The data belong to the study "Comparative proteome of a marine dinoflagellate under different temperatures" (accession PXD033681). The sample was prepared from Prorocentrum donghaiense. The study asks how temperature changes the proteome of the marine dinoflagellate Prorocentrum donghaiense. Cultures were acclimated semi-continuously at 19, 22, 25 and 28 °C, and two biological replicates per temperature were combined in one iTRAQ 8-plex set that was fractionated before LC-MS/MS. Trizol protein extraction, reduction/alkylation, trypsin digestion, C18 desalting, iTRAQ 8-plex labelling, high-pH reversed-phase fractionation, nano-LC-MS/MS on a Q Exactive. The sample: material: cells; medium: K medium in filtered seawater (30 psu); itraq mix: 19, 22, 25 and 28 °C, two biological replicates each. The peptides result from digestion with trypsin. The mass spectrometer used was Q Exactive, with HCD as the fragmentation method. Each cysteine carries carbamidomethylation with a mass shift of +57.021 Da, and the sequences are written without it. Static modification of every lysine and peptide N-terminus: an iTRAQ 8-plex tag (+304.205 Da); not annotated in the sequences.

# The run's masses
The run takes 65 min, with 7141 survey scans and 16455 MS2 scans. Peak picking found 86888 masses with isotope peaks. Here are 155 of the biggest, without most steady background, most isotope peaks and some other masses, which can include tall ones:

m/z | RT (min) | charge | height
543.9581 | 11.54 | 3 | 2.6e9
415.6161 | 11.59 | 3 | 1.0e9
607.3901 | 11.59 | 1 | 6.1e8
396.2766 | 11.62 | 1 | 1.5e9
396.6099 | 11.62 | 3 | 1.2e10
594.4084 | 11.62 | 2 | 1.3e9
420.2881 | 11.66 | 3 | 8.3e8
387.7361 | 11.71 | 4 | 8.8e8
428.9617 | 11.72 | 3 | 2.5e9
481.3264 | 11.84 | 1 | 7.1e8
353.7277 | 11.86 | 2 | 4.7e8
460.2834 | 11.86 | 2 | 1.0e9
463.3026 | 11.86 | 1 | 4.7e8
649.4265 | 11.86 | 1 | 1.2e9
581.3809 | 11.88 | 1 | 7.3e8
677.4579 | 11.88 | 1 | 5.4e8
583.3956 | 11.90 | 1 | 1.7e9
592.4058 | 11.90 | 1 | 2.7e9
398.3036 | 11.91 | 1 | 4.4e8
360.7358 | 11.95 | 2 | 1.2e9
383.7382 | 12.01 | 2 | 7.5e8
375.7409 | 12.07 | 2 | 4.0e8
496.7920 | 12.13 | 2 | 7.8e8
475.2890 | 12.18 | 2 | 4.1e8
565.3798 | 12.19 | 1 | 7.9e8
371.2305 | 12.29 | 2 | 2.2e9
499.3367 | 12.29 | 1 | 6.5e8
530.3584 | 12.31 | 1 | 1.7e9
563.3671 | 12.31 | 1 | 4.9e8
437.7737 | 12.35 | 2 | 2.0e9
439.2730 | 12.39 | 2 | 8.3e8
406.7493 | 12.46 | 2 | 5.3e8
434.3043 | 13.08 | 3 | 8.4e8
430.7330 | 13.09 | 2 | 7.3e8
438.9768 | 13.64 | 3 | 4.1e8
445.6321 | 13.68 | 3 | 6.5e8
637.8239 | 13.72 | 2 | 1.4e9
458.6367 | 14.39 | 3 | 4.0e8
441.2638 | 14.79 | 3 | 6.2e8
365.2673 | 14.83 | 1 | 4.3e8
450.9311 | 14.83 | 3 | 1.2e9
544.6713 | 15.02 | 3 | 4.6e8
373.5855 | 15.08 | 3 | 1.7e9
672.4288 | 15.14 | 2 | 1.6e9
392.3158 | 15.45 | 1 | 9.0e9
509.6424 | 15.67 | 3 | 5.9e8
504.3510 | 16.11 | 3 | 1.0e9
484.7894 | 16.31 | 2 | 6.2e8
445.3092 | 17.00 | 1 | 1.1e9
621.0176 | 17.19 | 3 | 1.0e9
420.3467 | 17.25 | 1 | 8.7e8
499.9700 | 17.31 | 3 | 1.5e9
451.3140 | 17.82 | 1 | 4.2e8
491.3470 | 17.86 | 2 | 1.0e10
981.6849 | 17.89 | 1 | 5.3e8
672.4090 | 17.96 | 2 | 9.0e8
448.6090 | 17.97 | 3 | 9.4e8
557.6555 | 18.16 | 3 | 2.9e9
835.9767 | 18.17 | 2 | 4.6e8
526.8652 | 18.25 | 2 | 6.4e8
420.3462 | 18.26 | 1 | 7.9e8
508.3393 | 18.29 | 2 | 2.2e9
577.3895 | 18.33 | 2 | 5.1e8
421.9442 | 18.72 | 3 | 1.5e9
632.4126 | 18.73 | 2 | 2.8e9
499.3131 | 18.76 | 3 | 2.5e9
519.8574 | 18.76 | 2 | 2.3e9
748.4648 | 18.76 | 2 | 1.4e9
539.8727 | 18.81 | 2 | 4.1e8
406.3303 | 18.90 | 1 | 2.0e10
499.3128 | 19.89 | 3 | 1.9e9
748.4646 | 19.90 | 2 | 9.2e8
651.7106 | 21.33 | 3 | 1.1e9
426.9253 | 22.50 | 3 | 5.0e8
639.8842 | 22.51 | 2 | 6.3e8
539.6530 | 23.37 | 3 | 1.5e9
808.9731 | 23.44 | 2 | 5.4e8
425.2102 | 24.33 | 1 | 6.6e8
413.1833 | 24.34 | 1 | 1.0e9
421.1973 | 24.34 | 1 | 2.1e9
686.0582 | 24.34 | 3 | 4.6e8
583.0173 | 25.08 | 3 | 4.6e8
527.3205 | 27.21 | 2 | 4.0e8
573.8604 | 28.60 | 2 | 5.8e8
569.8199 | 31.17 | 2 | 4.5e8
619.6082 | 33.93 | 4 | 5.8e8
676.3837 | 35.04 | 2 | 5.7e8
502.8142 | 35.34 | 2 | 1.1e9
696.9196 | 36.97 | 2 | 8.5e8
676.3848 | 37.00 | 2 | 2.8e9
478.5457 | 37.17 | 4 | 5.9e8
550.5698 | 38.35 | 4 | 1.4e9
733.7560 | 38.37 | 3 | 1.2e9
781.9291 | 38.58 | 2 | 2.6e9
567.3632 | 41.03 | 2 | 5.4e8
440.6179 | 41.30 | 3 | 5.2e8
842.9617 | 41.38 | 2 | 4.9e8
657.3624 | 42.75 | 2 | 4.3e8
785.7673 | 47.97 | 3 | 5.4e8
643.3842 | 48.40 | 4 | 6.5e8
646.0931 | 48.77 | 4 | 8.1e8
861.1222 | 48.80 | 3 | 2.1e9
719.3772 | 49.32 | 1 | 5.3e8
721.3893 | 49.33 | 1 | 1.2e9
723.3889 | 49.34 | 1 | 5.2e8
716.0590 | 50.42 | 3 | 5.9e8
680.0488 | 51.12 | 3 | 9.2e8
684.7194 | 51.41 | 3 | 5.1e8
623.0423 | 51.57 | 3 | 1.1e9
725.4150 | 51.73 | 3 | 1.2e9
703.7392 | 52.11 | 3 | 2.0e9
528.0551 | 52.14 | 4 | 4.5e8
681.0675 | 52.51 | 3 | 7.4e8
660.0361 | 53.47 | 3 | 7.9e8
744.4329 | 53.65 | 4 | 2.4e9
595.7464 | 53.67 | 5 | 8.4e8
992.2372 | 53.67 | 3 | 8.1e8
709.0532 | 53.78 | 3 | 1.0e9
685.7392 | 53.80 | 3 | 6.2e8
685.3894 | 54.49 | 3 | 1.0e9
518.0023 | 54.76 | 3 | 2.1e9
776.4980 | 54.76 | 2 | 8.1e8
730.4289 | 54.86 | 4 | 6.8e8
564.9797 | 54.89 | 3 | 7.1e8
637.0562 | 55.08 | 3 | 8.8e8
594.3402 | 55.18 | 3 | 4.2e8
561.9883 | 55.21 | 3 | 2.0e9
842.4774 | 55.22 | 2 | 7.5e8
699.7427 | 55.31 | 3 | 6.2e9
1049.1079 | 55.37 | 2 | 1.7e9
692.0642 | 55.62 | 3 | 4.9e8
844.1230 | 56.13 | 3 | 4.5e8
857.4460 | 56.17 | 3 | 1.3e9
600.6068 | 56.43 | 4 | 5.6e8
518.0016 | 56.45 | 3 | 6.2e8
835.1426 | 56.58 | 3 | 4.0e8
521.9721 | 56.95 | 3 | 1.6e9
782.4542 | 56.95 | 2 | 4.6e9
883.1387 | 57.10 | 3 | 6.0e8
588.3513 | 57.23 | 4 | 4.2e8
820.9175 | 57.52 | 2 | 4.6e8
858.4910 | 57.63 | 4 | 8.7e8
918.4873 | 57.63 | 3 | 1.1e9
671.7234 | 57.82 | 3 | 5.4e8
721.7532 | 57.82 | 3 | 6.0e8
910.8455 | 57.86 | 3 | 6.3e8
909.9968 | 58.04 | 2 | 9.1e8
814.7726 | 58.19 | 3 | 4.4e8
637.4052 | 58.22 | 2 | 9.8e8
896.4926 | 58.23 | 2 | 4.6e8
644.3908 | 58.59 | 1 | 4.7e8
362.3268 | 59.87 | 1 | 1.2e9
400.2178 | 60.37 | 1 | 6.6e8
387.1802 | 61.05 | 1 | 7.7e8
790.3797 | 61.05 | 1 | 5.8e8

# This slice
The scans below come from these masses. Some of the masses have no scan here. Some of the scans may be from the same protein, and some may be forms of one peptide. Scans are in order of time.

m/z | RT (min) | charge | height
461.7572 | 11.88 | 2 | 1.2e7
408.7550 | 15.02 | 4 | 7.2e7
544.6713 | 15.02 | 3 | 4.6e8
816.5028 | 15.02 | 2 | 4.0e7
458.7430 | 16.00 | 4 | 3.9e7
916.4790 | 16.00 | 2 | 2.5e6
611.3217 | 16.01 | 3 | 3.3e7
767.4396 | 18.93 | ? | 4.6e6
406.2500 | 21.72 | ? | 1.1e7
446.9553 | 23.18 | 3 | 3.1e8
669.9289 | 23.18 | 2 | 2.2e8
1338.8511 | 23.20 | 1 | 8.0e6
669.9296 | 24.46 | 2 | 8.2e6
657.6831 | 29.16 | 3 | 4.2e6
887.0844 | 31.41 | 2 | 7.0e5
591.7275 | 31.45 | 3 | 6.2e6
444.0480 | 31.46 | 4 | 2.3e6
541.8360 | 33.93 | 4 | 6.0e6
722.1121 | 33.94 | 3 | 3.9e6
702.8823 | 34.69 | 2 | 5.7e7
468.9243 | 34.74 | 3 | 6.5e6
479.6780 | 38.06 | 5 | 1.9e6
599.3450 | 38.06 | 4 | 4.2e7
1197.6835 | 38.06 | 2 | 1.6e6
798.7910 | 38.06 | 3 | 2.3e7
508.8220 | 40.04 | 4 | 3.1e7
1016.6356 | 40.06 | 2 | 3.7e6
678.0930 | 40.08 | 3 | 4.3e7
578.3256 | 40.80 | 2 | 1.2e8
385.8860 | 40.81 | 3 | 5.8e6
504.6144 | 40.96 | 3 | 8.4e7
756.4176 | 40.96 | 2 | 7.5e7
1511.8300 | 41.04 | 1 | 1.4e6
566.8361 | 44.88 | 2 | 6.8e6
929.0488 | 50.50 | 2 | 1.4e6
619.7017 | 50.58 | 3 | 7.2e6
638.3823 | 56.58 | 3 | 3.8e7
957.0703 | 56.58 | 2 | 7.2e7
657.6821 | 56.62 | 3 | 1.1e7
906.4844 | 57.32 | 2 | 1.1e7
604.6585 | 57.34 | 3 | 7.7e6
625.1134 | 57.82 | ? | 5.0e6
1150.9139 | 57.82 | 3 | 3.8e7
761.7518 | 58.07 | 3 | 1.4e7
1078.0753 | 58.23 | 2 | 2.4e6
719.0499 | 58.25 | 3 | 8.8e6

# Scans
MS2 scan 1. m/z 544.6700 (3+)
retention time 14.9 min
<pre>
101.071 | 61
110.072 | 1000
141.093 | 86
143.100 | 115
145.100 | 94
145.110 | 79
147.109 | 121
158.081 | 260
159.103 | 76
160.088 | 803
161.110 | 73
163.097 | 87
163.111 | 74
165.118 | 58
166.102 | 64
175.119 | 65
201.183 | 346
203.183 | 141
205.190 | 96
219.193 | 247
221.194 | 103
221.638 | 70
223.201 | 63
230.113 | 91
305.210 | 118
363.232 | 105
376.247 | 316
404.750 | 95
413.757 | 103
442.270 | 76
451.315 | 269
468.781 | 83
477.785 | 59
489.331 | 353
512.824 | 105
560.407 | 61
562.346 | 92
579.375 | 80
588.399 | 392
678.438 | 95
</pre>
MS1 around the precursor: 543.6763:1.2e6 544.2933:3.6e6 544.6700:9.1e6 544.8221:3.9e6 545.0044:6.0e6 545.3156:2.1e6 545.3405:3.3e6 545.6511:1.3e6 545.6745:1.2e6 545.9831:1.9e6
Interpretation: ALVHTQVQK
Certainty: 0.99
Annotation: immonium H 110.072; b3 588.399; b2 489.331; b1 376.247; y1 451.315; cleaved tag 305.210; b4^2+ 363.232; b5^2+ 413.757; b5-H2O^2+ 404.750; y3 678.438; y2-NH3 562.346; TQ internal 230.113; b6-H2O^2+ 468.781; y2 579.375; a3 560.407; immonium Q 101.071; b6^2+ 477.785

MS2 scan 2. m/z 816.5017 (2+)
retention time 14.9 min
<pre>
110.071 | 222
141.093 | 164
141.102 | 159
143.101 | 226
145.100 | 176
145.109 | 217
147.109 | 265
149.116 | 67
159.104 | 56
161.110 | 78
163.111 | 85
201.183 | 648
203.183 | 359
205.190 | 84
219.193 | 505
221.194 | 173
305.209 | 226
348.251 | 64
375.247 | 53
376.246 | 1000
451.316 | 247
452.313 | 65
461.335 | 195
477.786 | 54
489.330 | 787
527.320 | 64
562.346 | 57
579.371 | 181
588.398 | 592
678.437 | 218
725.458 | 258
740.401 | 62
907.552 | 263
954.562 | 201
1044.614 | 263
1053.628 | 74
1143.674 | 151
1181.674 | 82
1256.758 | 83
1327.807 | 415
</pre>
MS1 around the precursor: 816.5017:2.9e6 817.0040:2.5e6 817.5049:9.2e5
The same neutral mass as scan 1, at another charge and at about the same time. Recurring here: scan 1's b1, b2, b3, b6^2+, y1, y2 and y3.
Interpretation: ALVHTQVQK
Certainty: 0.99
Annotation: b1 376.246; b2 489.330; b3 588.398; y6 1044.614; y5 907.552; b4 725.458; y1 451.316; cleaved tag 305.209; immonium H 110.071; y3 678.437; b6 954.562; a2 461.335; y2 579.371; y7 1143.674; y8 1256.758; b8 1181.674; b7 1053.628; a1 348.251; b7^2+ 527.320; y2-NH3 562.346; b6^2+ 477.786

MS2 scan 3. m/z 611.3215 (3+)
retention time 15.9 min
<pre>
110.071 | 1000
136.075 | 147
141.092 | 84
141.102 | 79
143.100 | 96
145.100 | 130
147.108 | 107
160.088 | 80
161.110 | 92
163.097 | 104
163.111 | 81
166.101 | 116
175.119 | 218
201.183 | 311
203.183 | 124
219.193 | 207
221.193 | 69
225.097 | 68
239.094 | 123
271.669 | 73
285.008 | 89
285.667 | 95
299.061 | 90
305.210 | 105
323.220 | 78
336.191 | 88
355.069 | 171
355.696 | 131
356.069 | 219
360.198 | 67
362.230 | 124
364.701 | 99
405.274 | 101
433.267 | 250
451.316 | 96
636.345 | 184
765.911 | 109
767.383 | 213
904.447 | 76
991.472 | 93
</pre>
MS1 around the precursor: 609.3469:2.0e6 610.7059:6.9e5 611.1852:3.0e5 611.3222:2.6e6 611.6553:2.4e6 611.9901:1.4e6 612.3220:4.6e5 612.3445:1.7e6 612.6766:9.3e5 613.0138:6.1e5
Interpretation: GAHTGLSHMYLGQR
Certainty: 0.99
Annotation: immonium H 110.071; b2 433.267; y1 175.119; y6 767.383; y5 636.345; immonium Y 136.075; b5-H2O^2+ 355.696; b1 362.230; cleaved tag 305.210; a2 405.274; b5^2+ 364.701; b3^2+ 285.667; y8 991.472; b4^2+ 336.191; y7 904.447; SH internal 225.097; y3 360.198

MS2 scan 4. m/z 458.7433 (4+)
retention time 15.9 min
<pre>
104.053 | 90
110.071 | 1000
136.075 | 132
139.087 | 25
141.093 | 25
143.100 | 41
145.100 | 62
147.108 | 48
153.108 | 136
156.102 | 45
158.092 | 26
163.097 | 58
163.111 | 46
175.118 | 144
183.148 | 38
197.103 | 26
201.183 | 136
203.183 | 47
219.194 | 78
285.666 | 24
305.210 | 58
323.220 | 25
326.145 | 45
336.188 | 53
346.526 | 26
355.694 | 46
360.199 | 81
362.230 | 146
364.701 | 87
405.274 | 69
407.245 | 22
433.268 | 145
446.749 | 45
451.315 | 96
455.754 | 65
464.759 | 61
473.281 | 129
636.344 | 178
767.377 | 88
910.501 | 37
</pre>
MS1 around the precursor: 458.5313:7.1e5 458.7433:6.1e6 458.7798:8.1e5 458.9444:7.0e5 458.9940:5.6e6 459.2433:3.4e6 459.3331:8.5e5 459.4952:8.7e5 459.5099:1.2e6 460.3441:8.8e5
Same neutral mass as scan 3, in a different charge state and at about the same time. Shared peaks include that scan's b2, b3^2+, b4^2+, b5^2+, y1, y3, y5 and y6.
Interpretation: GAHTGLSHMYLGQR
Certainty: 0.99
Annotation: immonium H 110.071; y5 636.344; b1 362.230; b2 433.268; y1 175.118; immonium Y 136.075; y4 473.281; immonium M 104.053; y6 767.377; b5^2+ 364.701; y3 360.199; a2 405.274; b7-H2O^2+ 455.754; b7^2+ 464.759; cleaved tag 305.210; b4^2+ 336.188; b5-H2O^2+ 355.694; b7-H2O 910.501; y1-NH3 158.092; b3^2+ 285.666

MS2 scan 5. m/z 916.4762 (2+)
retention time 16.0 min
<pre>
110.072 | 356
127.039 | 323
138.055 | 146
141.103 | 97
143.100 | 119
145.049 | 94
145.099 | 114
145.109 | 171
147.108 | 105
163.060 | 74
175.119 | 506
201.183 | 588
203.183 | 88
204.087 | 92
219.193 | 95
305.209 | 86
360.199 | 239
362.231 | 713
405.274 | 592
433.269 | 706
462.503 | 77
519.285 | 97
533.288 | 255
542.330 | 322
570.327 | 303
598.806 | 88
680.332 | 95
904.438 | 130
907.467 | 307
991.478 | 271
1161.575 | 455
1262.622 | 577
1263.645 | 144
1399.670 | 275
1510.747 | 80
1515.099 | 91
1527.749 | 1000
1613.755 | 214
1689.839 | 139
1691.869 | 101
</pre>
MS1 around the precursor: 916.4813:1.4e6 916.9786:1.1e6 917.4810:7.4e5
Same neutral mass as scan 3, at another charge and at about the same time. The peaks in common include scan 3's b1, b2, y1, y3, y7 and y8.
Interpretation: GAHTGLSHMYLGQR
Certainty: 0.99
Annotation: b1 362.231; b2 433.269; a2 405.274; y11 1262.622; y1 175.119; y10 1161.575; immonium H 110.072; a3 542.330; parent-H2O^2+ 907.467; b3 570.327; y12 1399.670; y8 991.478; b8^2+ 533.288; y3 360.199; y7 904.438; b10^2+ 680.332; b9^2+ 598.806; cleaved tag 305.209

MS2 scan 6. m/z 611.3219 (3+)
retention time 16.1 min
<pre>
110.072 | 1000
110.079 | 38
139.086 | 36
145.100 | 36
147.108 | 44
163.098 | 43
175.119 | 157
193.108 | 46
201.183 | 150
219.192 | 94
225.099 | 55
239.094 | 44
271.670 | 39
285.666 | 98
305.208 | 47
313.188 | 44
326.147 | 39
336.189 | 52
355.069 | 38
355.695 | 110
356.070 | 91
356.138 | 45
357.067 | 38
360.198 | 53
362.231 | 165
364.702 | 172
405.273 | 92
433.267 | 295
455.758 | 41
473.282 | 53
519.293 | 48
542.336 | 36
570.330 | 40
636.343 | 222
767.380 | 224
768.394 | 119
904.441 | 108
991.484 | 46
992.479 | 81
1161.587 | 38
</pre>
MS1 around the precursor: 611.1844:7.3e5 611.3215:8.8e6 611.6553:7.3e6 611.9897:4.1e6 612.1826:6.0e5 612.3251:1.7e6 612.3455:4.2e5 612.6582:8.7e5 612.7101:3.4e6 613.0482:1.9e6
The same neutral mass as scan 4, at another charge and at about the same time. Recurring here: scan 4's b3^2+, b4^2+, b5^2+, y1, y3, y4, y5 and y6.
Interpretation: GAHTGLSHMYLGQR
Certainty: 0.99
Annotation: immonium H 110.072; b2 433.267; y6 767.380; y5 636.343; b5^2+ 364.702; b1 362.231; y1 175.119; b5-H2O^2+ 355.695; y7 904.441; b3^2+ 285.666; a2 405.273; SH internal 225.099; y4 473.282; y3 360.198; b4^2+ 336.189; y8 991.484; SHM internal 356.138; b7-H2O^2+ 455.758; b3 570.330; y10 1161.587; a3 542.336

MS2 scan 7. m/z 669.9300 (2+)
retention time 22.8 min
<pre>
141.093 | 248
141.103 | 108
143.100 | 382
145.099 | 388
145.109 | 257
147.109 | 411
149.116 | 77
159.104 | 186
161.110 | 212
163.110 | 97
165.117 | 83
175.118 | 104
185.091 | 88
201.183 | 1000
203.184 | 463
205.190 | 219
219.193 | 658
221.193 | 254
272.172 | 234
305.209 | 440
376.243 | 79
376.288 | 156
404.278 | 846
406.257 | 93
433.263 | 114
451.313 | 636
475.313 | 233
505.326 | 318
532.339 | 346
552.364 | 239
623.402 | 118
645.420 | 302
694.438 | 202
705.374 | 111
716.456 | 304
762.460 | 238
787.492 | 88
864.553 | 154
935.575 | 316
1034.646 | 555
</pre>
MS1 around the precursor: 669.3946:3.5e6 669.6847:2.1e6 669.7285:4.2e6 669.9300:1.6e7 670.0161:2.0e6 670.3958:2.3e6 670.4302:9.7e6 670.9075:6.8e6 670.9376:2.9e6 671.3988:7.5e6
Interpretation: VAGLAATK
Certainty: 0.99
Annotation: b1 404.278; y1 451.313; cleaved tag 305.209; b3 532.339; y7 935.575; b5 716.456; b4 645.420; y2 552.364; b2 475.313; y4 694.438; a1 376.288; y6 864.553; y3 623.402; b6 787.492

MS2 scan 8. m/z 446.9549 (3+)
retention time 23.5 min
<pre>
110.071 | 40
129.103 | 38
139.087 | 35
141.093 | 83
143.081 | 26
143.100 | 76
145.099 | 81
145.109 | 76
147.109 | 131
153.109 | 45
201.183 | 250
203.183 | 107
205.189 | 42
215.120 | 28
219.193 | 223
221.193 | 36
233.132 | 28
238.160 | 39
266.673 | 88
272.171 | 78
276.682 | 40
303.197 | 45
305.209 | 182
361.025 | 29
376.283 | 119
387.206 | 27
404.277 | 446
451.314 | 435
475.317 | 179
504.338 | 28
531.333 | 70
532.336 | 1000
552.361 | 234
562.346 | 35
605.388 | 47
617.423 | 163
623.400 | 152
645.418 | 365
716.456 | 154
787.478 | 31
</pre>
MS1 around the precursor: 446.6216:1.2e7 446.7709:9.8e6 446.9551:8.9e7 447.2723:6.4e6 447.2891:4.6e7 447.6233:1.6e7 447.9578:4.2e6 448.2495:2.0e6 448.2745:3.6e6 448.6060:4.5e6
The same neutral mass as scan 7, at another charge. The peaks in common include scan 7's b2, b3, b4, b5, b6, y1, y2 and y3.
Interpretation: VAGLAATK
Certainty: 0.99
Annotation: b3 532.336; b1 404.277; y1 451.314; b4 645.418; y2 552.361; cleaved tag 305.209; b2 475.317; a4 617.423; b5 716.456; y3 623.400; a1 376.283; y3-H2O 605.388; y3-H2O^2+ 303.197; y2^2+ 276.682; b6 787.478; a3 504.338; AA internal 143.081

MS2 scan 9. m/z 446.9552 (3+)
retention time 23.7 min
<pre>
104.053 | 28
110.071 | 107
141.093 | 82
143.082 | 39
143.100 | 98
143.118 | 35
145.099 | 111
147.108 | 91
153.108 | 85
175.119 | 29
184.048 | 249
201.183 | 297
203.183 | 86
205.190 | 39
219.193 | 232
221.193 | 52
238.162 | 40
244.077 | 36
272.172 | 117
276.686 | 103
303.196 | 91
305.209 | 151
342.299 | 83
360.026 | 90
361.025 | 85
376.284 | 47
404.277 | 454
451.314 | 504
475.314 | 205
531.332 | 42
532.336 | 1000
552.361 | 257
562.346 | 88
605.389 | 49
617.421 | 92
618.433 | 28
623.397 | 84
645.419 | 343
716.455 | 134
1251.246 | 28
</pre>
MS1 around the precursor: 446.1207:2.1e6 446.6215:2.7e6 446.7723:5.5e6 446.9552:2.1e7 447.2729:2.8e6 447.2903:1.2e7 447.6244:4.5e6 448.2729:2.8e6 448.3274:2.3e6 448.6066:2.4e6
The same precursor as scan 8 and at about the same time. The peaks in common include scan 8's b2, b3, b4, b5, y1, y2, y2^2+ and y3.
Interpretation: VAGLAATK
Certainty: 0.99
Annotation: b3 532.336; y1 451.314; b1 404.277; b4 645.419; y2 552.361; b2 475.314; cleaved tag 305.209; b5 716.455; y2^2+ 276.686; a4 617.421; y3-H2O^2+ 303.196; y3 623.397; y3-H2O 605.389; a1 376.284; AA internal 143.082

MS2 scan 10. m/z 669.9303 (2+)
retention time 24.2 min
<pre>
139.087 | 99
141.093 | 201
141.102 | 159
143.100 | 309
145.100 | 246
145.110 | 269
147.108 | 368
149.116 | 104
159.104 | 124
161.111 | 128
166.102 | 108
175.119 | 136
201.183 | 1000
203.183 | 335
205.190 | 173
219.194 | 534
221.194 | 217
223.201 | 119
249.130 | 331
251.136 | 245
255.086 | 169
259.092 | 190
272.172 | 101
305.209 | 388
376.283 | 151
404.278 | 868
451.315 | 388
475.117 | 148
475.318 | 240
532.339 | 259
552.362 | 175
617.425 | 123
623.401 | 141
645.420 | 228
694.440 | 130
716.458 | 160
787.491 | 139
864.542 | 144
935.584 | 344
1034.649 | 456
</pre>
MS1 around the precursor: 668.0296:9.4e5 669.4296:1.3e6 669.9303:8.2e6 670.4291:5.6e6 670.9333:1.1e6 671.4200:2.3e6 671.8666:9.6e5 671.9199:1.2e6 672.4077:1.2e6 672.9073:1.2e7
Same precursor as scan 7. The peaks in common include that scan's b5, b6, y1, y2, y3, y4, y6 and y7.
Interpretation: VAGLAATK
Certainty: 0.99
Annotation: b1 404.278; cleaved tag 305.209; y1 451.315; y7 935.584; b3 532.339; b2 475.318; b4 645.420; y2 552.362; b5 716.458; a1 376.283; y6 864.542; y3 623.401; b6 787.491; y4 694.440; a4 617.425

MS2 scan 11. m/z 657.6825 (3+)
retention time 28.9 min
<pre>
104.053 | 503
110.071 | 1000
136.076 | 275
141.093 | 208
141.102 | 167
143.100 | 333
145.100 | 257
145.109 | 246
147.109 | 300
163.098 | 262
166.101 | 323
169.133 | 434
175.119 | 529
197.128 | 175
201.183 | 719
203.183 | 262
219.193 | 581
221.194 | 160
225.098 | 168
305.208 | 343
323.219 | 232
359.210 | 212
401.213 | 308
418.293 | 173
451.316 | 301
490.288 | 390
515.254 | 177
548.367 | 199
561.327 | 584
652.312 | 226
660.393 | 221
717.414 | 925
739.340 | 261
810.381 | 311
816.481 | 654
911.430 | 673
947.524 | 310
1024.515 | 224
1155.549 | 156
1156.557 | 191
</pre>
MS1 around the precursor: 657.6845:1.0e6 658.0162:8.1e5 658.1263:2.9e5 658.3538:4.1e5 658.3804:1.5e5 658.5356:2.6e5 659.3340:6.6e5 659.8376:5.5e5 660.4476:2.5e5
Interpretation: GQAVGVMITASHNPER
Certainty: 0.99
Annotation: immonium H 110.071; b5 717.414; y8 911.430; b6 816.481; b3 561.327; y1 175.119; immonium M 104.053; b2 490.288; y7 810.381; b7 947.524; y3 401.213; y6 739.340; y5 652.312; y9 1024.515; b4 660.393; y10 isotope 1156.557; y4 515.254; SH internal 225.098; y10 1155.549

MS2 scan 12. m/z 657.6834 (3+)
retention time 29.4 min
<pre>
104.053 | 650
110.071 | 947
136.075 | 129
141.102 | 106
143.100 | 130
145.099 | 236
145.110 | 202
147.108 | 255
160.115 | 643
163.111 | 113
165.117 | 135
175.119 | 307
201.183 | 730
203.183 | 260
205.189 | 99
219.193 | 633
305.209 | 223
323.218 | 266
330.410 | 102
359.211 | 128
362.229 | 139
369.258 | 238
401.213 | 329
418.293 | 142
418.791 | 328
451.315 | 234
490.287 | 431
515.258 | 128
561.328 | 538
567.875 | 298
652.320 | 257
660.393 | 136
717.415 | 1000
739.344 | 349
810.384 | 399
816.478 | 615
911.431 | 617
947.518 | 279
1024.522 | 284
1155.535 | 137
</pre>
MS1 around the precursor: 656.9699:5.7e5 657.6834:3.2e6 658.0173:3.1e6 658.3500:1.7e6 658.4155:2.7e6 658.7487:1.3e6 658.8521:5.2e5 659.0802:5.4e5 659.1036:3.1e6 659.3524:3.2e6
Same precursor as scan 11 and at about the same time. Shared peaks include that scan's y3, y4, y5, y6, y7, y8, y9 and y10.
Interpretation: GQAVGVMITASHNPER
Certainty: 0.99
Annotation: b5 717.415; immonium H 110.071; immonium M 104.053; y8 911.431; b6 816.478; b3 561.328; b2 490.287; y7 810.384; y6 739.344; y3 401.213; y1 175.119; y9 1024.522; b7 947.518; y5 652.320; cleaved tag 305.209; b1 362.229; y10 1155.535; b4 660.393; y4 515.258

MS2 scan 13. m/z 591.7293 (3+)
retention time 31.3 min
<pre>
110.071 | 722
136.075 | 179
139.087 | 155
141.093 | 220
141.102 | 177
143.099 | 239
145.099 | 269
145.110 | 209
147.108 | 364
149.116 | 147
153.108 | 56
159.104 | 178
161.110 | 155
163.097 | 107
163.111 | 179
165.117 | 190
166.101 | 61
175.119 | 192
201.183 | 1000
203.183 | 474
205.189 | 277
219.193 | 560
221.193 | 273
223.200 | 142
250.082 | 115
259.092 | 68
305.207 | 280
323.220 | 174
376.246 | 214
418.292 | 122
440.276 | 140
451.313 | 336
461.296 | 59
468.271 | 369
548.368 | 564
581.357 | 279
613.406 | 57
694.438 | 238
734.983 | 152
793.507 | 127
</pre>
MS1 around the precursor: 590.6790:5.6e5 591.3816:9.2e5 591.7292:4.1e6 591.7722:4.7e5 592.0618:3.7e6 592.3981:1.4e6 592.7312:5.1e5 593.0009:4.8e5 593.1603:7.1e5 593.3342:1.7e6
Interpretation: YLLVKPK
Certainty: 0.98
Annotation: y2 548.368; b1 468.271; y1 451.313; b2 581.357; b3 694.438; immonium Y 136.075; a1 440.276; b4 793.507; b5^2+ 613.406

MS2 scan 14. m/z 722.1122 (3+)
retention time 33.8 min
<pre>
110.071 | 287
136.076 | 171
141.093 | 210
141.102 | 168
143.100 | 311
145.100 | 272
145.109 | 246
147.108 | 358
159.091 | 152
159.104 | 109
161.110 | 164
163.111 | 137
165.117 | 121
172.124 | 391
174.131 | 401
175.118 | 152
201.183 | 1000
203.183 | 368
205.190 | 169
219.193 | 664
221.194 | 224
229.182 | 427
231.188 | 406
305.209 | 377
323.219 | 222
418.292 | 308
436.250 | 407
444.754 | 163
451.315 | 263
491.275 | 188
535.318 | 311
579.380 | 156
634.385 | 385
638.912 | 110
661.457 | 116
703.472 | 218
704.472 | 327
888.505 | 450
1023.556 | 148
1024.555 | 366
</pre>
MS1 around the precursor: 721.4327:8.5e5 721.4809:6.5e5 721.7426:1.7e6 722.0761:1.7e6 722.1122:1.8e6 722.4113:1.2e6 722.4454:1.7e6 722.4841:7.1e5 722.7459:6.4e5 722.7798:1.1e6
Interpretation: MVVPLKPPDGAK
Certainty: 0.99
Annotation: y6 888.505; b1 436.250; b3 634.385; cleaved tag 305.209; b2 535.318; y1 451.315; y6^2+ 444.754; b6^2+ 638.912

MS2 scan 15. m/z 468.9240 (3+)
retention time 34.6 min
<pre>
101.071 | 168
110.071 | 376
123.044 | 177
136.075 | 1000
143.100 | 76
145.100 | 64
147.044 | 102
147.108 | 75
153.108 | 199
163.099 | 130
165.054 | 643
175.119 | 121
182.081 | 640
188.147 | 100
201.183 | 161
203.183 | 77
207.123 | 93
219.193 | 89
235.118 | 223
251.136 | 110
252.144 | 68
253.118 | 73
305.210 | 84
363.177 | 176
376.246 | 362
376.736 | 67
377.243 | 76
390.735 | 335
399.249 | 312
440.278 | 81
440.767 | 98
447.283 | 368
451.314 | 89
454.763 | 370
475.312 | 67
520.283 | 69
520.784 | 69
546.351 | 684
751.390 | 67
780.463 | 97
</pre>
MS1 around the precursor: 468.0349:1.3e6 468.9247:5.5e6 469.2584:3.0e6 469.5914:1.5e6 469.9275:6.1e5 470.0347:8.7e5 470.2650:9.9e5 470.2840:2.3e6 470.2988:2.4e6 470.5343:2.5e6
Interpretation: AAVPHQMLAY
Certainty: 0.99
Annotation: immonium Y 136.075; b3 546.351; y1 182.081; immonium H 110.071; b6^2+ 454.763; b2 447.283; b1 376.246; b5^2+ 390.735; PH internal 235.118; PHQ internal 363.177; immonium Q 101.071; b5 780.463; PH-CO internal 207.123; cleaved tag 305.210; y2 253.118; b7^2+ isotope 520.784; b7^2+ 520.283

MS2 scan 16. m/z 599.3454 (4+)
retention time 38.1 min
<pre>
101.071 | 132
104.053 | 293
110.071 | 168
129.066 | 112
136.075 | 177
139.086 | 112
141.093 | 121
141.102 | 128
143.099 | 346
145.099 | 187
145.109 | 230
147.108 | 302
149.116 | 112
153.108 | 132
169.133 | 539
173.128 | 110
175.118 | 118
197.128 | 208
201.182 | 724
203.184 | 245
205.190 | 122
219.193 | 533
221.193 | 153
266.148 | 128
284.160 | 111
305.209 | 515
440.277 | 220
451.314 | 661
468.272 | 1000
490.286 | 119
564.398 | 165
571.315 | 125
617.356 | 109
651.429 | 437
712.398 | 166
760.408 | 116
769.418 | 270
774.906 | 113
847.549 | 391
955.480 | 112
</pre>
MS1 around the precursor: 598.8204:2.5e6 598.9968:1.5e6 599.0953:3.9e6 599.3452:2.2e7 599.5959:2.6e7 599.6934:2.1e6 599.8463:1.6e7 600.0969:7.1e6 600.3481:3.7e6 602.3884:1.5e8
Interpretation: YMLGADCKPVSLK
Certainty: 0.99
Annotation: b1 468.272; y1 451.314; cleaved tag 305.209; y3 651.429; y5 847.549; immonium M 104.053; b4 769.418; a1 440.277; immonium Y 136.075; b3 712.398; y2 564.398; PVS-H2O internal 266.148; a2 571.315; b6 955.480; PVS internal 284.160

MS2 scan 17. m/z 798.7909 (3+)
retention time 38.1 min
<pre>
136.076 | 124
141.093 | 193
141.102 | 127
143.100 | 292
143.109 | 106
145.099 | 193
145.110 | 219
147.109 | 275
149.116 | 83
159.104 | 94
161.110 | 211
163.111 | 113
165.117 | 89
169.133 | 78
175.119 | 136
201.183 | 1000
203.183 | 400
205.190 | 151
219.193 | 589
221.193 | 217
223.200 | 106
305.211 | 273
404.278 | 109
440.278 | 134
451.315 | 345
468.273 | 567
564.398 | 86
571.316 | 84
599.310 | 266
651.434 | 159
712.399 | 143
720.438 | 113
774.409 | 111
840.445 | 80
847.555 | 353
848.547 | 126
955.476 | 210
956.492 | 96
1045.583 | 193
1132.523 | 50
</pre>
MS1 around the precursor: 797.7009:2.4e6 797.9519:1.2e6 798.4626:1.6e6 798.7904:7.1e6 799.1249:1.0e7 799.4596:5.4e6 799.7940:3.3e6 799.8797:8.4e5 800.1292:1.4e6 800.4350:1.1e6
Same neutral mass as scan 16, in a different charge state and at about the same time. Shared peaks include that scan's b1, b3, b6, y1, y2, y3 and y5.
Interpretation: YMLGADCKPVSLK
Certainty: 0.99
Annotation: b1 468.273; y5 847.555; y1 451.315; cleaved tag 305.211; b2 599.310; b6 955.476; y3 651.434; b3 712.399; a1 440.278; immonium Y 136.076; y7^2+ 720.438; b8^2+ 774.409; y2 564.398; a2 571.316; b5 840.445

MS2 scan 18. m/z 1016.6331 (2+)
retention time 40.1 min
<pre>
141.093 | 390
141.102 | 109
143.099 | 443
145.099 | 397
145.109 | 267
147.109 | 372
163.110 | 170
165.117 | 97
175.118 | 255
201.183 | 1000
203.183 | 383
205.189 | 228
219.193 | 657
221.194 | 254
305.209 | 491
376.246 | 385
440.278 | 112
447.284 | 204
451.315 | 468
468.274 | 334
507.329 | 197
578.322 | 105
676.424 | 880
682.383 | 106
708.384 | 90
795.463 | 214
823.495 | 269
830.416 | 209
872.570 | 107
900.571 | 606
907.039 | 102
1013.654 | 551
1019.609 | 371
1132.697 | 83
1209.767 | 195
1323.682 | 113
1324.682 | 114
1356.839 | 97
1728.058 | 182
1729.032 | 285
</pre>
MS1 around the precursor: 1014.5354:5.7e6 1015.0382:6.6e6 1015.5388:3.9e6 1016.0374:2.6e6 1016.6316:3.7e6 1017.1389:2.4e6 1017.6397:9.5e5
Interpretation: YKLPVFPQK
Certainty: 0.99
Annotation: y3 676.424; b2 900.571; b3 1013.654; cleaved tag 305.209; y1 451.315; y6 1019.609; b1 468.274; y4 823.495; b5 1209.767; a1 440.278; a2 872.570; b6 1356.839; y7 1132.697

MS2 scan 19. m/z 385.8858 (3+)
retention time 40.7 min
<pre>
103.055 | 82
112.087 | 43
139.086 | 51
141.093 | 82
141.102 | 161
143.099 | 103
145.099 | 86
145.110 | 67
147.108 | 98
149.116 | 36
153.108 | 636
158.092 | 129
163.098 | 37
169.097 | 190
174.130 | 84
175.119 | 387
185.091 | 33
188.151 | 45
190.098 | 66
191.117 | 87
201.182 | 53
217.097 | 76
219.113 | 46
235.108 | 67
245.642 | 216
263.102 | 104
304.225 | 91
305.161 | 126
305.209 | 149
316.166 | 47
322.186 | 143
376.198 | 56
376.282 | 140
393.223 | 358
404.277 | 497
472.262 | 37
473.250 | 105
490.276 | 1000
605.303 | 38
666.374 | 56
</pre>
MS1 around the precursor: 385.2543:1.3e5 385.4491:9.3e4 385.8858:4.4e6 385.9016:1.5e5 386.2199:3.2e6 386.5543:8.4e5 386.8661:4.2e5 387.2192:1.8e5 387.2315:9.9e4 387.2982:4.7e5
Interpretation: VFDPAFR
Certainty: 0.99
Annotation: y4 490.276; b1 404.277; y1 175.119; y3 393.223; y4^2+ 245.642; PA internal 169.097; PA-CO internal 141.102; y2 322.186; a1 376.282; y1-NH3 158.092; y2-NH3 305.161; y4-NH3 473.250; FD internal 263.102; AF-CO internal 191.117; FD-CO internal 235.108; b3 666.374; y3-NH3 376.198; PAF internal 316.166; AF internal 219.113; immonium R-NH3 112.087; y5 605.303; y4-H2O 472.262

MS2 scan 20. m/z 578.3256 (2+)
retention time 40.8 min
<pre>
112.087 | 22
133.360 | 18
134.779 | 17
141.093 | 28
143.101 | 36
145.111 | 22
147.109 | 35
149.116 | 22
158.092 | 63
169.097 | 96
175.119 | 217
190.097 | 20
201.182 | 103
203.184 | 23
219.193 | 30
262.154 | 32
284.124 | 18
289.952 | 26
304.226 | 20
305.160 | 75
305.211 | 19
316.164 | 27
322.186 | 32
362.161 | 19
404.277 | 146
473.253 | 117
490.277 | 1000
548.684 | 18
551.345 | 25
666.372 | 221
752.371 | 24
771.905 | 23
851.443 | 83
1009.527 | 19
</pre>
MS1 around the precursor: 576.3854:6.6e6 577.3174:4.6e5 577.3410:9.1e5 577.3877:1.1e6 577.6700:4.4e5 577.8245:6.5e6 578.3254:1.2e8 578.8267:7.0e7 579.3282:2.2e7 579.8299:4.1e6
Same neutral mass as scan 19, at another charge and at about the same time. Recurring here: scan 19's b1, b3, y1, y2 and y4.
Interpretation: VFDPAFR
Certainty: 0.85
Could also be: another sequence or form, 0.15
Annotation: y4 490.277; b3 666.372; y1 175.119; b1 404.277; y4-NH3 473.253; PA internal 169.097; y2-NH3 305.160; y1-NH3 158.092; y2 322.186; PAF internal 316.164; b2 551.345; y6 752.371; immonium R-NH3 112.087; cleaved tag 305.211; DPA internal 284.124

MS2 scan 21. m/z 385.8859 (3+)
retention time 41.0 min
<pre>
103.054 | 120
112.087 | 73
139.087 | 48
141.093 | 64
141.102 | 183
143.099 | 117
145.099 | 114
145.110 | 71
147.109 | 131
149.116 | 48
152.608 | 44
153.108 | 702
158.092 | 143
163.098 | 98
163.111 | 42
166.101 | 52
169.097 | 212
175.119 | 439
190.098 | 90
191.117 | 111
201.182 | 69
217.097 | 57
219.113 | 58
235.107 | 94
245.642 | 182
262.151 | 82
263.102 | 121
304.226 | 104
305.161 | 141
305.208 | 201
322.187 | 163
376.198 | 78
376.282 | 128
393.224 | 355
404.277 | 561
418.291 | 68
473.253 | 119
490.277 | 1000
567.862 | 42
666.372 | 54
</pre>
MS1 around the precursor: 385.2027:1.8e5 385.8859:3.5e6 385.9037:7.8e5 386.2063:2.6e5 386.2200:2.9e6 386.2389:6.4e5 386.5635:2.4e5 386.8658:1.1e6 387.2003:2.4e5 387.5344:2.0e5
Same precursor as scan 19 and at about the same time. Recurring here: scan 19's b1, b3, y1, y2, y3, y4 and y4^2+.
Interpretation: VFDPAFR
Certainty: 0.99
Annotation: y4 490.277; b1 404.277; y1 175.119; y3 393.224; PA internal 169.097; PA-CO internal 141.102; y4^2+ 245.642; y2 322.187; y1-NH3 158.092; y2-NH3 305.161; a1 376.282; FD internal 263.102; y4-NH3 473.253; AF-CO internal 191.117; FD-CO internal 235.107; y3-NH3 376.198; immonium R-NH3 112.087; AF internal 219.113; b3 666.372

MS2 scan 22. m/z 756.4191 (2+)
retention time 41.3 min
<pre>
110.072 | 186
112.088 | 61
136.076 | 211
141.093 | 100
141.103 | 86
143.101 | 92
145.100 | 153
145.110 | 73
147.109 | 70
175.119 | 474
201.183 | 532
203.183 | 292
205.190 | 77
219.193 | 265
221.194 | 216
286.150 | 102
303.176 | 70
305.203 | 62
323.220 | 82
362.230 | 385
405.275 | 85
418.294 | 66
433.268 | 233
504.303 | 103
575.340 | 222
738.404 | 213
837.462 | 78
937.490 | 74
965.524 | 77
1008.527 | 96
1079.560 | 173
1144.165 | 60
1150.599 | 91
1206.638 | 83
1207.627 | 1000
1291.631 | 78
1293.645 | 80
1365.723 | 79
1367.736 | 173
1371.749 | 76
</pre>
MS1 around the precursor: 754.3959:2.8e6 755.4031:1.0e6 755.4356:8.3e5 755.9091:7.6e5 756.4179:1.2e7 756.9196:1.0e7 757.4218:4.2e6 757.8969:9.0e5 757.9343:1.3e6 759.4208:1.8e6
Interpretation: GAAAYVQMIQR
Certainty: 0.99
Annotation: y1 175.119; b1 362.230; b2 433.268; b4 575.340; b5 738.404; immonium Y 136.076; y9 1079.560; b3 504.303; y2-NH3 286.150; y8 1008.527; y10 1150.599; a2 405.275; b6 837.462; b7 965.524; y7 937.490; y2 303.176; immonium R-NH3 112.088

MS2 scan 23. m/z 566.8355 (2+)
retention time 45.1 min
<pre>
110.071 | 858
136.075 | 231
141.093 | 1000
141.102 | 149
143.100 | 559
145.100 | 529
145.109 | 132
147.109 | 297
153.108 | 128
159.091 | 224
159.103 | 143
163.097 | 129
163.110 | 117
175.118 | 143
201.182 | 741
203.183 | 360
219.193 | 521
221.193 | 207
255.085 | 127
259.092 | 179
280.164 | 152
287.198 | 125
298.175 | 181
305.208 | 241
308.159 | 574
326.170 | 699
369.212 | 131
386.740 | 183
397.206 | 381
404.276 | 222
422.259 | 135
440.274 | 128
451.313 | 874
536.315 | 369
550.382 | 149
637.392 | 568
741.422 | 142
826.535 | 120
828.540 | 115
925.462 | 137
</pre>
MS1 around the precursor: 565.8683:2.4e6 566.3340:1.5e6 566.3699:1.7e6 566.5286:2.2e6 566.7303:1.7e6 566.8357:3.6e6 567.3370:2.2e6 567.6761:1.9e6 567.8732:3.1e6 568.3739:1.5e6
Interpretation: unassigned

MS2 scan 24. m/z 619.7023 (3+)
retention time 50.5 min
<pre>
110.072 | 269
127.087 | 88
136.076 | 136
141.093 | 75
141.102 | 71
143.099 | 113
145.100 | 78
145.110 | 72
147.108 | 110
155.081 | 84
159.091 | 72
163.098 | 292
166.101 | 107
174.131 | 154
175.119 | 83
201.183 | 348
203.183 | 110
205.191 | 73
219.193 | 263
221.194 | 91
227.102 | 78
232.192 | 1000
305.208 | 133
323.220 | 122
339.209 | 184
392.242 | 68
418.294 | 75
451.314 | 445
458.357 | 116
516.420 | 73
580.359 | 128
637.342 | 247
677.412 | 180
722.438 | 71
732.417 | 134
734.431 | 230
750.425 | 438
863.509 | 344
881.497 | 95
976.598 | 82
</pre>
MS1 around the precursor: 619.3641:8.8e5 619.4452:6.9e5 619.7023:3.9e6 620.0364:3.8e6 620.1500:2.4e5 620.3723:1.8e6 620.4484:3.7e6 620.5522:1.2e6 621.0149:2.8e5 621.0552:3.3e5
Interpretation: SASSLILFGPEK
Certainty: 0.99
Annotation: y1 451.314; b5 750.425; b6 863.509; b4 637.342; y4 734.431; y3^2+ 339.209; y3 677.412; b5-H2O 732.417; cleaved tag 305.208; y2 580.359; y5 881.497; b7 976.598; b1 392.242

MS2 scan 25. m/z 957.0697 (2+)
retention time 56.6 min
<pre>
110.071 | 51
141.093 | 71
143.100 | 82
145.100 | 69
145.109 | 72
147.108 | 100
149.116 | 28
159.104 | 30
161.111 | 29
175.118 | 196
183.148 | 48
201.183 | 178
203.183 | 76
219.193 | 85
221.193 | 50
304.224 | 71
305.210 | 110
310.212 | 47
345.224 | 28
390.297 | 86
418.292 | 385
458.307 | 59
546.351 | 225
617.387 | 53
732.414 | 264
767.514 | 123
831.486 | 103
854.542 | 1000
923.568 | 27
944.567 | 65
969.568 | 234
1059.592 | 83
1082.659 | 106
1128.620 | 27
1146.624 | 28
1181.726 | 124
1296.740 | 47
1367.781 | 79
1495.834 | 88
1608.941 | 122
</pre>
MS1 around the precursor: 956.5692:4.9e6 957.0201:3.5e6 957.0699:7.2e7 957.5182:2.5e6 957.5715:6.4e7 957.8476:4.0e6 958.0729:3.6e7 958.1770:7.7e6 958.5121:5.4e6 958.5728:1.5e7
Interpretation: LQADVLN(+0.98)SPLVLVAR
Certainty: 0.99
Annotation: y8 854.542; b1 418.292; b4 732.414; y9 969.568; b2 546.351; y1 175.118; y11 1181.726; y7 767.514; cleaved tag 305.210; y10 1082.659; b5 831.486; y14 1495.834; a1 390.297; b7 1059.592; y13 1367.781; b6 944.567; y4 458.307; b3 617.387; y12 1296.740; PLV internal 310.212; b8 1146.624; y3 345.224; b8-H2O 1128.620

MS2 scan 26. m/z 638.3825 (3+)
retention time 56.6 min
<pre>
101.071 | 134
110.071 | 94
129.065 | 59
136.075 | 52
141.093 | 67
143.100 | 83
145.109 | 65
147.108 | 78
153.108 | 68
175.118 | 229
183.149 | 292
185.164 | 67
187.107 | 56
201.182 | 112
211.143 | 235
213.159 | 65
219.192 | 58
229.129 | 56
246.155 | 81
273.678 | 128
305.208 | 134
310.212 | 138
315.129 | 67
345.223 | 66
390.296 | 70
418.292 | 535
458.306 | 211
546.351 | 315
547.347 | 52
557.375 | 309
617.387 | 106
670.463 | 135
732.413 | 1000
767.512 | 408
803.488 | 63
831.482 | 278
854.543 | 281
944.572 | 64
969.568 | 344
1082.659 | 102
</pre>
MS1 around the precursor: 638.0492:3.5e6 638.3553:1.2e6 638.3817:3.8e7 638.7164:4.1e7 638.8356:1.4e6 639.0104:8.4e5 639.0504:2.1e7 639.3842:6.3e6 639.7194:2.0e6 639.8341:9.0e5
Same neutral mass as scan 25, at another charge and at about the same time. Recurring here: scan 25's b6, y1, y3, y4, y7, y8, y9 and y10.
Interpretation: LQADVLN(+0.98)SPLVLVAR
Certainty: 0.90
Annotation: b4 732.413; b1 418.292; y7 767.512; y9 969.568; b2 546.351; y5 557.375; PL-CO internal 183.149; y8 854.543; b5 831.482; PL internal 211.143; y1 175.118; y4 458.306; PLV internal 310.212; y6 670.463; immonium Q 101.071; b3 617.387; y10 1082.659; y2 246.155; a1 390.296; QAD internal 315.129; VL-CO internal 185.164; y3 345.223; VL internal 213.159; b6 944.572; a5 803.488; y2-NH3 229.129

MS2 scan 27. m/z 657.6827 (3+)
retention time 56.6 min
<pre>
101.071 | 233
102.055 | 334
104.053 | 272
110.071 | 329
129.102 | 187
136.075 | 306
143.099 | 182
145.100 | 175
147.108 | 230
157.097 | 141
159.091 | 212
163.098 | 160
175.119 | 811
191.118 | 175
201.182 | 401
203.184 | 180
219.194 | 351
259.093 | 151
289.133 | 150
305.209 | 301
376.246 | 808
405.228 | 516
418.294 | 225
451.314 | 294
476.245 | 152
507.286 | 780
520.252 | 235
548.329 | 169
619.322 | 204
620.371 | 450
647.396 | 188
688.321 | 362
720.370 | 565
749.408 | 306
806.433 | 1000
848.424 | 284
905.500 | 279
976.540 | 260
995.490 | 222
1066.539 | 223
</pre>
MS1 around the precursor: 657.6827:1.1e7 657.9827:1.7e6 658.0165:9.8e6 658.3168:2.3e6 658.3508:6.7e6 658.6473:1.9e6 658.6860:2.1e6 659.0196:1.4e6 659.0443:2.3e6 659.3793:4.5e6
Interpretation: AMLEGVAFQTVDVMR
Certainty: 0.99
Annotation: b5 806.433; y1 175.119; b1 376.246; b2 507.286; y6 720.370; y3 405.228; b3 620.371; immonium E 102.055; b4 749.408; cleaved tag 305.209; y7 848.424; b6 905.500; immonium M 104.053; b7 976.540; y4 520.252; immonium Q 101.071; y9 1066.539; y8 995.490; y5 619.322; GV-CO internal 129.102; FQTV internal 476.245; y2-NH3 289.133; GV internal 157.097

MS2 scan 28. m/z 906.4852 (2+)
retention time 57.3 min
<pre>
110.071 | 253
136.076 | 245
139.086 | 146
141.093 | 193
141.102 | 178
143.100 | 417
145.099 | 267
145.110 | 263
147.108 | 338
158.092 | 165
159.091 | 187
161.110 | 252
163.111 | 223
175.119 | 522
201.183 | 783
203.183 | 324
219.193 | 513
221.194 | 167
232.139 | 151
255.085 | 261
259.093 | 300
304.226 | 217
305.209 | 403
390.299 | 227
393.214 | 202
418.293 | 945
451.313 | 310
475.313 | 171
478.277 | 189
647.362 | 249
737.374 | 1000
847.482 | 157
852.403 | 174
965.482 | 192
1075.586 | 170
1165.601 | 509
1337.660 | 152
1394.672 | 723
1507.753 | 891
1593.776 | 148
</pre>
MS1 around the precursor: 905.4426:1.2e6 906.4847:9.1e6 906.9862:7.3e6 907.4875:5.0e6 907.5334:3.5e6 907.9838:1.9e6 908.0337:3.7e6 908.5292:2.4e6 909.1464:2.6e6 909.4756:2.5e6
Interpretation: LGGN(+0.98)SLLDCVVFGR
Certainty: 0.99
Annotation: y6 737.374; b1 418.293; y13 1394.672; y1 175.119; y10 1165.601; b4 647.362; a1 390.299; y8 965.482; y4 478.277; y7 852.403; b2 475.313; b8 1075.586; y1-NH3 158.092; b6 847.482; y12 1337.660; y2 232.139

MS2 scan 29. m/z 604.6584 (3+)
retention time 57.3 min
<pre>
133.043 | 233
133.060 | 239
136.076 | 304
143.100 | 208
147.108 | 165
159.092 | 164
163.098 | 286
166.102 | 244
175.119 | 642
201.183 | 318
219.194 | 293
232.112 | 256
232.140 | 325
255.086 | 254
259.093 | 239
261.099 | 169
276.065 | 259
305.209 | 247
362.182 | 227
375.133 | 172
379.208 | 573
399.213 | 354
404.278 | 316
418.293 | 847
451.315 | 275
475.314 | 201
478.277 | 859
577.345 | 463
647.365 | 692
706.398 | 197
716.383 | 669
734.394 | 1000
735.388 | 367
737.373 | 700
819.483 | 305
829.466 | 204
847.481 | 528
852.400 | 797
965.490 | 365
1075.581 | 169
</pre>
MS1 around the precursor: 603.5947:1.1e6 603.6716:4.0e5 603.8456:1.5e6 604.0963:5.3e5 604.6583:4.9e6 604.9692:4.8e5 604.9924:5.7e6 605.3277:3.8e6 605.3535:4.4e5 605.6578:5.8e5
The same neutral mass as scan 28, in a different charge state and at about the same time. Shared peaks include scan 28's b6, b8, y1, y2, y4, y6, y7 and y8.
Interpretation: LGGN(+0.98)SLLDCVVFGR
Certainty: 0.98
Annotation: b5 734.394; y4 478.277; b1 418.293; y7 852.400; y6 737.373; b4 647.365; b5-H2O 716.383; y1 175.119; y3 379.208; b6 847.481; y5 577.345; y8 965.490; y2 232.140; a6 819.483; DC internal 276.065; cleaved tag 305.209; immonium C(cam) 133.043; y3-NH3 362.182; b6-H2O 829.466; b2 475.314; a5 706.398; DCV internal 375.133; b8 1075.581

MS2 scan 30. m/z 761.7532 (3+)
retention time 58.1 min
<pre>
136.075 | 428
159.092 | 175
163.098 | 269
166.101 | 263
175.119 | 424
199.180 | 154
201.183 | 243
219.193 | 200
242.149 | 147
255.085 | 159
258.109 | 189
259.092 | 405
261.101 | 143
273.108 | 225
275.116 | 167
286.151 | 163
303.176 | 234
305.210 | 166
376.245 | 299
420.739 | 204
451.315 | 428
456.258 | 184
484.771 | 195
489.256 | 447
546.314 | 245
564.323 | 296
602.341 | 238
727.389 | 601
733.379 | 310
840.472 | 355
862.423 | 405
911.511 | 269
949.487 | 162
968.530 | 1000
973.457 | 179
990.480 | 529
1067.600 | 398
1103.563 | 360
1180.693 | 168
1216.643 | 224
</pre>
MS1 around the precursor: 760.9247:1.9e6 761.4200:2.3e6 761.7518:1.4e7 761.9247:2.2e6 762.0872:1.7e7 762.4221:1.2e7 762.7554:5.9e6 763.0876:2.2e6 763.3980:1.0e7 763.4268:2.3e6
Interpretation: ASTYLAGVLIQEMIWQR
Certainty: 0.99
Annotation: b7 968.530; b4 727.389; y7 990.480; y3 489.256; immonium Y 136.075; y1 175.119; y6 862.423; b8 1067.600; y8 1103.563; b5 840.472; y5 733.379; b1 376.245; b3 564.323; b6 911.511; b3-H2O 546.314; y4 602.341; y2 303.176; y9 1216.643; QE internal 258.109; y7-NH3 973.457; immonium W 159.092; b9 1180.693; cleaved tag 305.210; y2-NH3 286.151; IQ internal 242.149

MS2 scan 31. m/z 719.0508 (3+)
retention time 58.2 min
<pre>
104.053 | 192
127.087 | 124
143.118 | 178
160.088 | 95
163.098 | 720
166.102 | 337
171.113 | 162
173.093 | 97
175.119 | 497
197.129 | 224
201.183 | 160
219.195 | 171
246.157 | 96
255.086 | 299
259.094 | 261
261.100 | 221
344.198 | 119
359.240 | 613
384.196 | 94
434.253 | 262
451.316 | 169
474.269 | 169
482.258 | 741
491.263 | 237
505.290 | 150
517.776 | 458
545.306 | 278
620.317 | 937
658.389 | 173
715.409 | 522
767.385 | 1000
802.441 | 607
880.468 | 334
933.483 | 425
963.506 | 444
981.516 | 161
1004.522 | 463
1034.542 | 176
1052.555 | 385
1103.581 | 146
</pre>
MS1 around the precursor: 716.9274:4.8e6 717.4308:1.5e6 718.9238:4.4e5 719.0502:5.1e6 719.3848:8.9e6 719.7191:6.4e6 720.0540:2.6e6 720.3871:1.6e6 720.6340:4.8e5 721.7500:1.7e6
Interpretation: EADFLTAVAMSGIADLAR
Certainty: 0.99
Annotation: b4 767.385; b3 620.317; y3 359.240; y8 802.441; y7 715.409; y1 175.119; y10 1004.522; b6-H2O 963.506; y9 933.483; b7 1052.555; b5 880.468; y5 545.306; b1 434.253; immonium M 104.053; AV-CO internal 143.118; b7-H2O 1034.542; y6 658.389; y4 474.269; AV internal 171.113; b6 981.516; b2 505.290; y11 1103.581; TA internal 173.093; y2 246.157

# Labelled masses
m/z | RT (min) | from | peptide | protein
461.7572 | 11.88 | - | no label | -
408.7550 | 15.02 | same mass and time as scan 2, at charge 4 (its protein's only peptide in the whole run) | ALVHTQVQK | 50S ribosomal protein L3, chloroplastic (A0ABN9R4Z2) (rests on one peptide)
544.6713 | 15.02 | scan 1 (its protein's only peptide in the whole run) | ALVHTQVQK | 50S ribosomal protein L3, chloroplastic (A0ABN9R4Z2) (rests on one peptide)
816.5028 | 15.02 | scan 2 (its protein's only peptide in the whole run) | ALVHTQVQK | 50S ribosomal protein L3, chloroplastic (A0ABN9R4Z2) (rests on one peptide)
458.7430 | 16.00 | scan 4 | GAHTGLSHMYLGQR | Tudor-knot domain-containing protein (A0ABN9TGN2)
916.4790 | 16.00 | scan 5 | GAHTGLSHMYLGQR | Tudor-knot domain-containing protein (A0ABN9TGN2)
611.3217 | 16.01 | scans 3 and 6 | GAHTGLSHMYLGQR | Tudor-knot domain-containing protein (A0ABN9TGN2)
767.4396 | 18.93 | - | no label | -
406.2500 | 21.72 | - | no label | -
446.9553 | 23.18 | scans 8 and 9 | VAGLAATK | Cytochrome b5 heme-binding domain-containing protein (A0ABN9PSL7)
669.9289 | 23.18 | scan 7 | VAGLAATK | Cytochrome b5 heme-binding domain-containing protein (A0ABN9PSL7)
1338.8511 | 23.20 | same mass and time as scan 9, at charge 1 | VAGLAATK | Cytochrome b5 heme-binding domain-containing protein (A0ABN9PSL7)
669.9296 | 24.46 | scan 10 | VAGLAATK | Cytochrome b5 heme-binding domain-containing protein (A0ABN9PSL7)
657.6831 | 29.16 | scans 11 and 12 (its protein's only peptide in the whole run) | GQAVGVMITASHNPER | phosphoacetylglucosamine mutase (A0ABN9UTC6) (rests on one peptide)
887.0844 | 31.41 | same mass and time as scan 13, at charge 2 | YLLVKPK | Tudor-knot domain-containing protein (A0ABN9TGN2)
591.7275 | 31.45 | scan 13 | YLLVKPK | Tudor-knot domain-containing protein (A0ABN9TGN2)
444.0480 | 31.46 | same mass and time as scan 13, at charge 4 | YLLVKPK | Tudor-knot domain-containing protein (A0ABN9TGN2)
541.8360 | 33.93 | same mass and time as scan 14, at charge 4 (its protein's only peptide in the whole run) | MVVPLKPPDGAK | Protein YIPF (A0ABN9WC42) (rests on one peptide)
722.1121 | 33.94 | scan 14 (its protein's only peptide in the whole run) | MVVPLKPPDGAK | Protein YIPF (A0ABN9WC42) (rests on one peptide)
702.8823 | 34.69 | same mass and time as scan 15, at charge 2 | AAVPHQMLAY | isocitrate lyase (A0ABN9U5Q3)
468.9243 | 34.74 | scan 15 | AAVPHQMLAY | isocitrate lyase (A0ABN9U5Q3)
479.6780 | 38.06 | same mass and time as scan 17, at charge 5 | YMLGADCKPVSLK | Cytochrome b5 heme-binding domain-containing protein (A0ABN9PSL7)
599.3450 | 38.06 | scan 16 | YMLGADCKPVSLK | Cytochrome b5 heme-binding domain-containing protein (A0ABN9PSL7)
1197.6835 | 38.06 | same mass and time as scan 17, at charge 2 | YMLGADCKPVSLK | Cytochrome b5 heme-binding domain-containing protein (A0ABN9PSL7)
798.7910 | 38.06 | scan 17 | YMLGADCKPVSLK | Cytochrome b5 heme-binding domain-containing protein (A0ABN9PSL7)
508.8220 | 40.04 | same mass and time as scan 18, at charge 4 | YKLPVFPQK | Tudor-knot domain-containing protein (A0ABN9TGN2)
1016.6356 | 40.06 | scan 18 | YKLPVFPQK | Tudor-knot domain-containing protein (A0ABN9TGN2)
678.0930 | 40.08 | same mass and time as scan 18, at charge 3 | YKLPVFPQK | Tudor-knot domain-containing protein (A0ABN9TGN2)
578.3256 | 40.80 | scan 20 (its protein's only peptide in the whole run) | VFDPAFR | GST C-terminal domain-containing protein (A0ABN9USA5) (rests on one peptide)
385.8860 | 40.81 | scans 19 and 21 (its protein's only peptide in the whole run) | VFDPAFR | GST C-terminal domain-containing protein (A0ABN9USA5) (rests on one peptide)
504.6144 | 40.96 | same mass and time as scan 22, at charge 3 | GAAAYVQMIQR | isocitrate lyase (A0ABN9U5Q3)
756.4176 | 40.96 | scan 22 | GAAAYVQMIQR | isocitrate lyase (A0ABN9U5Q3)
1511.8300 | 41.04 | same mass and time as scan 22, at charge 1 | GAAAYVQMIQR | isocitrate lyase (A0ABN9U5Q3)
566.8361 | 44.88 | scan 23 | no label | -
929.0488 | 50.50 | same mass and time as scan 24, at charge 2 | SASSLILFGPEK | Tudor-knot domain-containing protein (A0ABN9TGN2)
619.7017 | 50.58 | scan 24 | SASSLILFGPEK | Tudor-knot domain-containing protein (A0ABN9TGN2)
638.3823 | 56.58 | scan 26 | LQADVLN(+0.98)SPLVLVAR | isocitrate lyase (A0ABN9U5Q3)
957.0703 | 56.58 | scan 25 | LQADVLN(+0.98)SPLVLVAR | isocitrate lyase (A0ABN9U5Q3)
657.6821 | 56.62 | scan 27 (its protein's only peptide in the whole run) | AMLEGVAFQTVDVMR | Carbohydrate kinase FGGY C-terminal domain-containing protein (A0ABN9W9Z9) (rests on one peptide)
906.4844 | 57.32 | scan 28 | LGGN(+0.98)SLLDCVVFGR | Cytochrome b5 heme-binding domain-containing protein (A0ABN9PSL7)
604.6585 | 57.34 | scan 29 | LGGN(+0.98)SLLDCVVFGR | Cytochrome b5 heme-binding domain-containing protein (A0ABN9PSL7)
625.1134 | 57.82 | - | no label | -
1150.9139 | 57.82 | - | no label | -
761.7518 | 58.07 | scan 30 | ASTYLAGVLIQEMIWQR | Tudor-knot domain-containing protein (A0ABN9TGN2)
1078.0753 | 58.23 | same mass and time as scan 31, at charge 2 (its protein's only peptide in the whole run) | EADFLTAVAMSGIADLAR | SAC3/GANP/THP3 conserved domain-containing protein (A0ABN9VN56) (rests on one peptide)
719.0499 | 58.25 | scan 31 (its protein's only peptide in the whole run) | EADFLTAVAMSGIADLAR | SAC3/GANP/THP3 conserved domain-containing protein (A0ABN9VN56) (rests on one peptide)

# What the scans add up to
- Scans 3, 4, 5, 6, 13, 18, 24 and 30: 5 peptides of Tudor-knot domain-containing protein (PCOR1329_LOCUS38817, A0ABN9TGN2, Prorocentrum cordatum). These scans cover residues 172-178, 223-231, 237-265 and 506-519 of its 655 residues.
- Scans 7, 8, 9, 10, 16, 17, 28 and 29: 3 peptides of Cytochrome b5 heme-binding domain-containing protein (PCOR1329_LOCUS5604, A0ABN9PSL7, Prorocentrum cordatum). These scans cover residues 463-497 of its 1177 residues.
- Scans 15, 22, 25 and 26: 3 peptides of isocitrate lyase (PCOR1329_LOCUS45473, A0ABN9U5Q3, Prorocentrum cordatum). These scans cover residues 254-268, 421-430 and 488-498 of its 860 residues.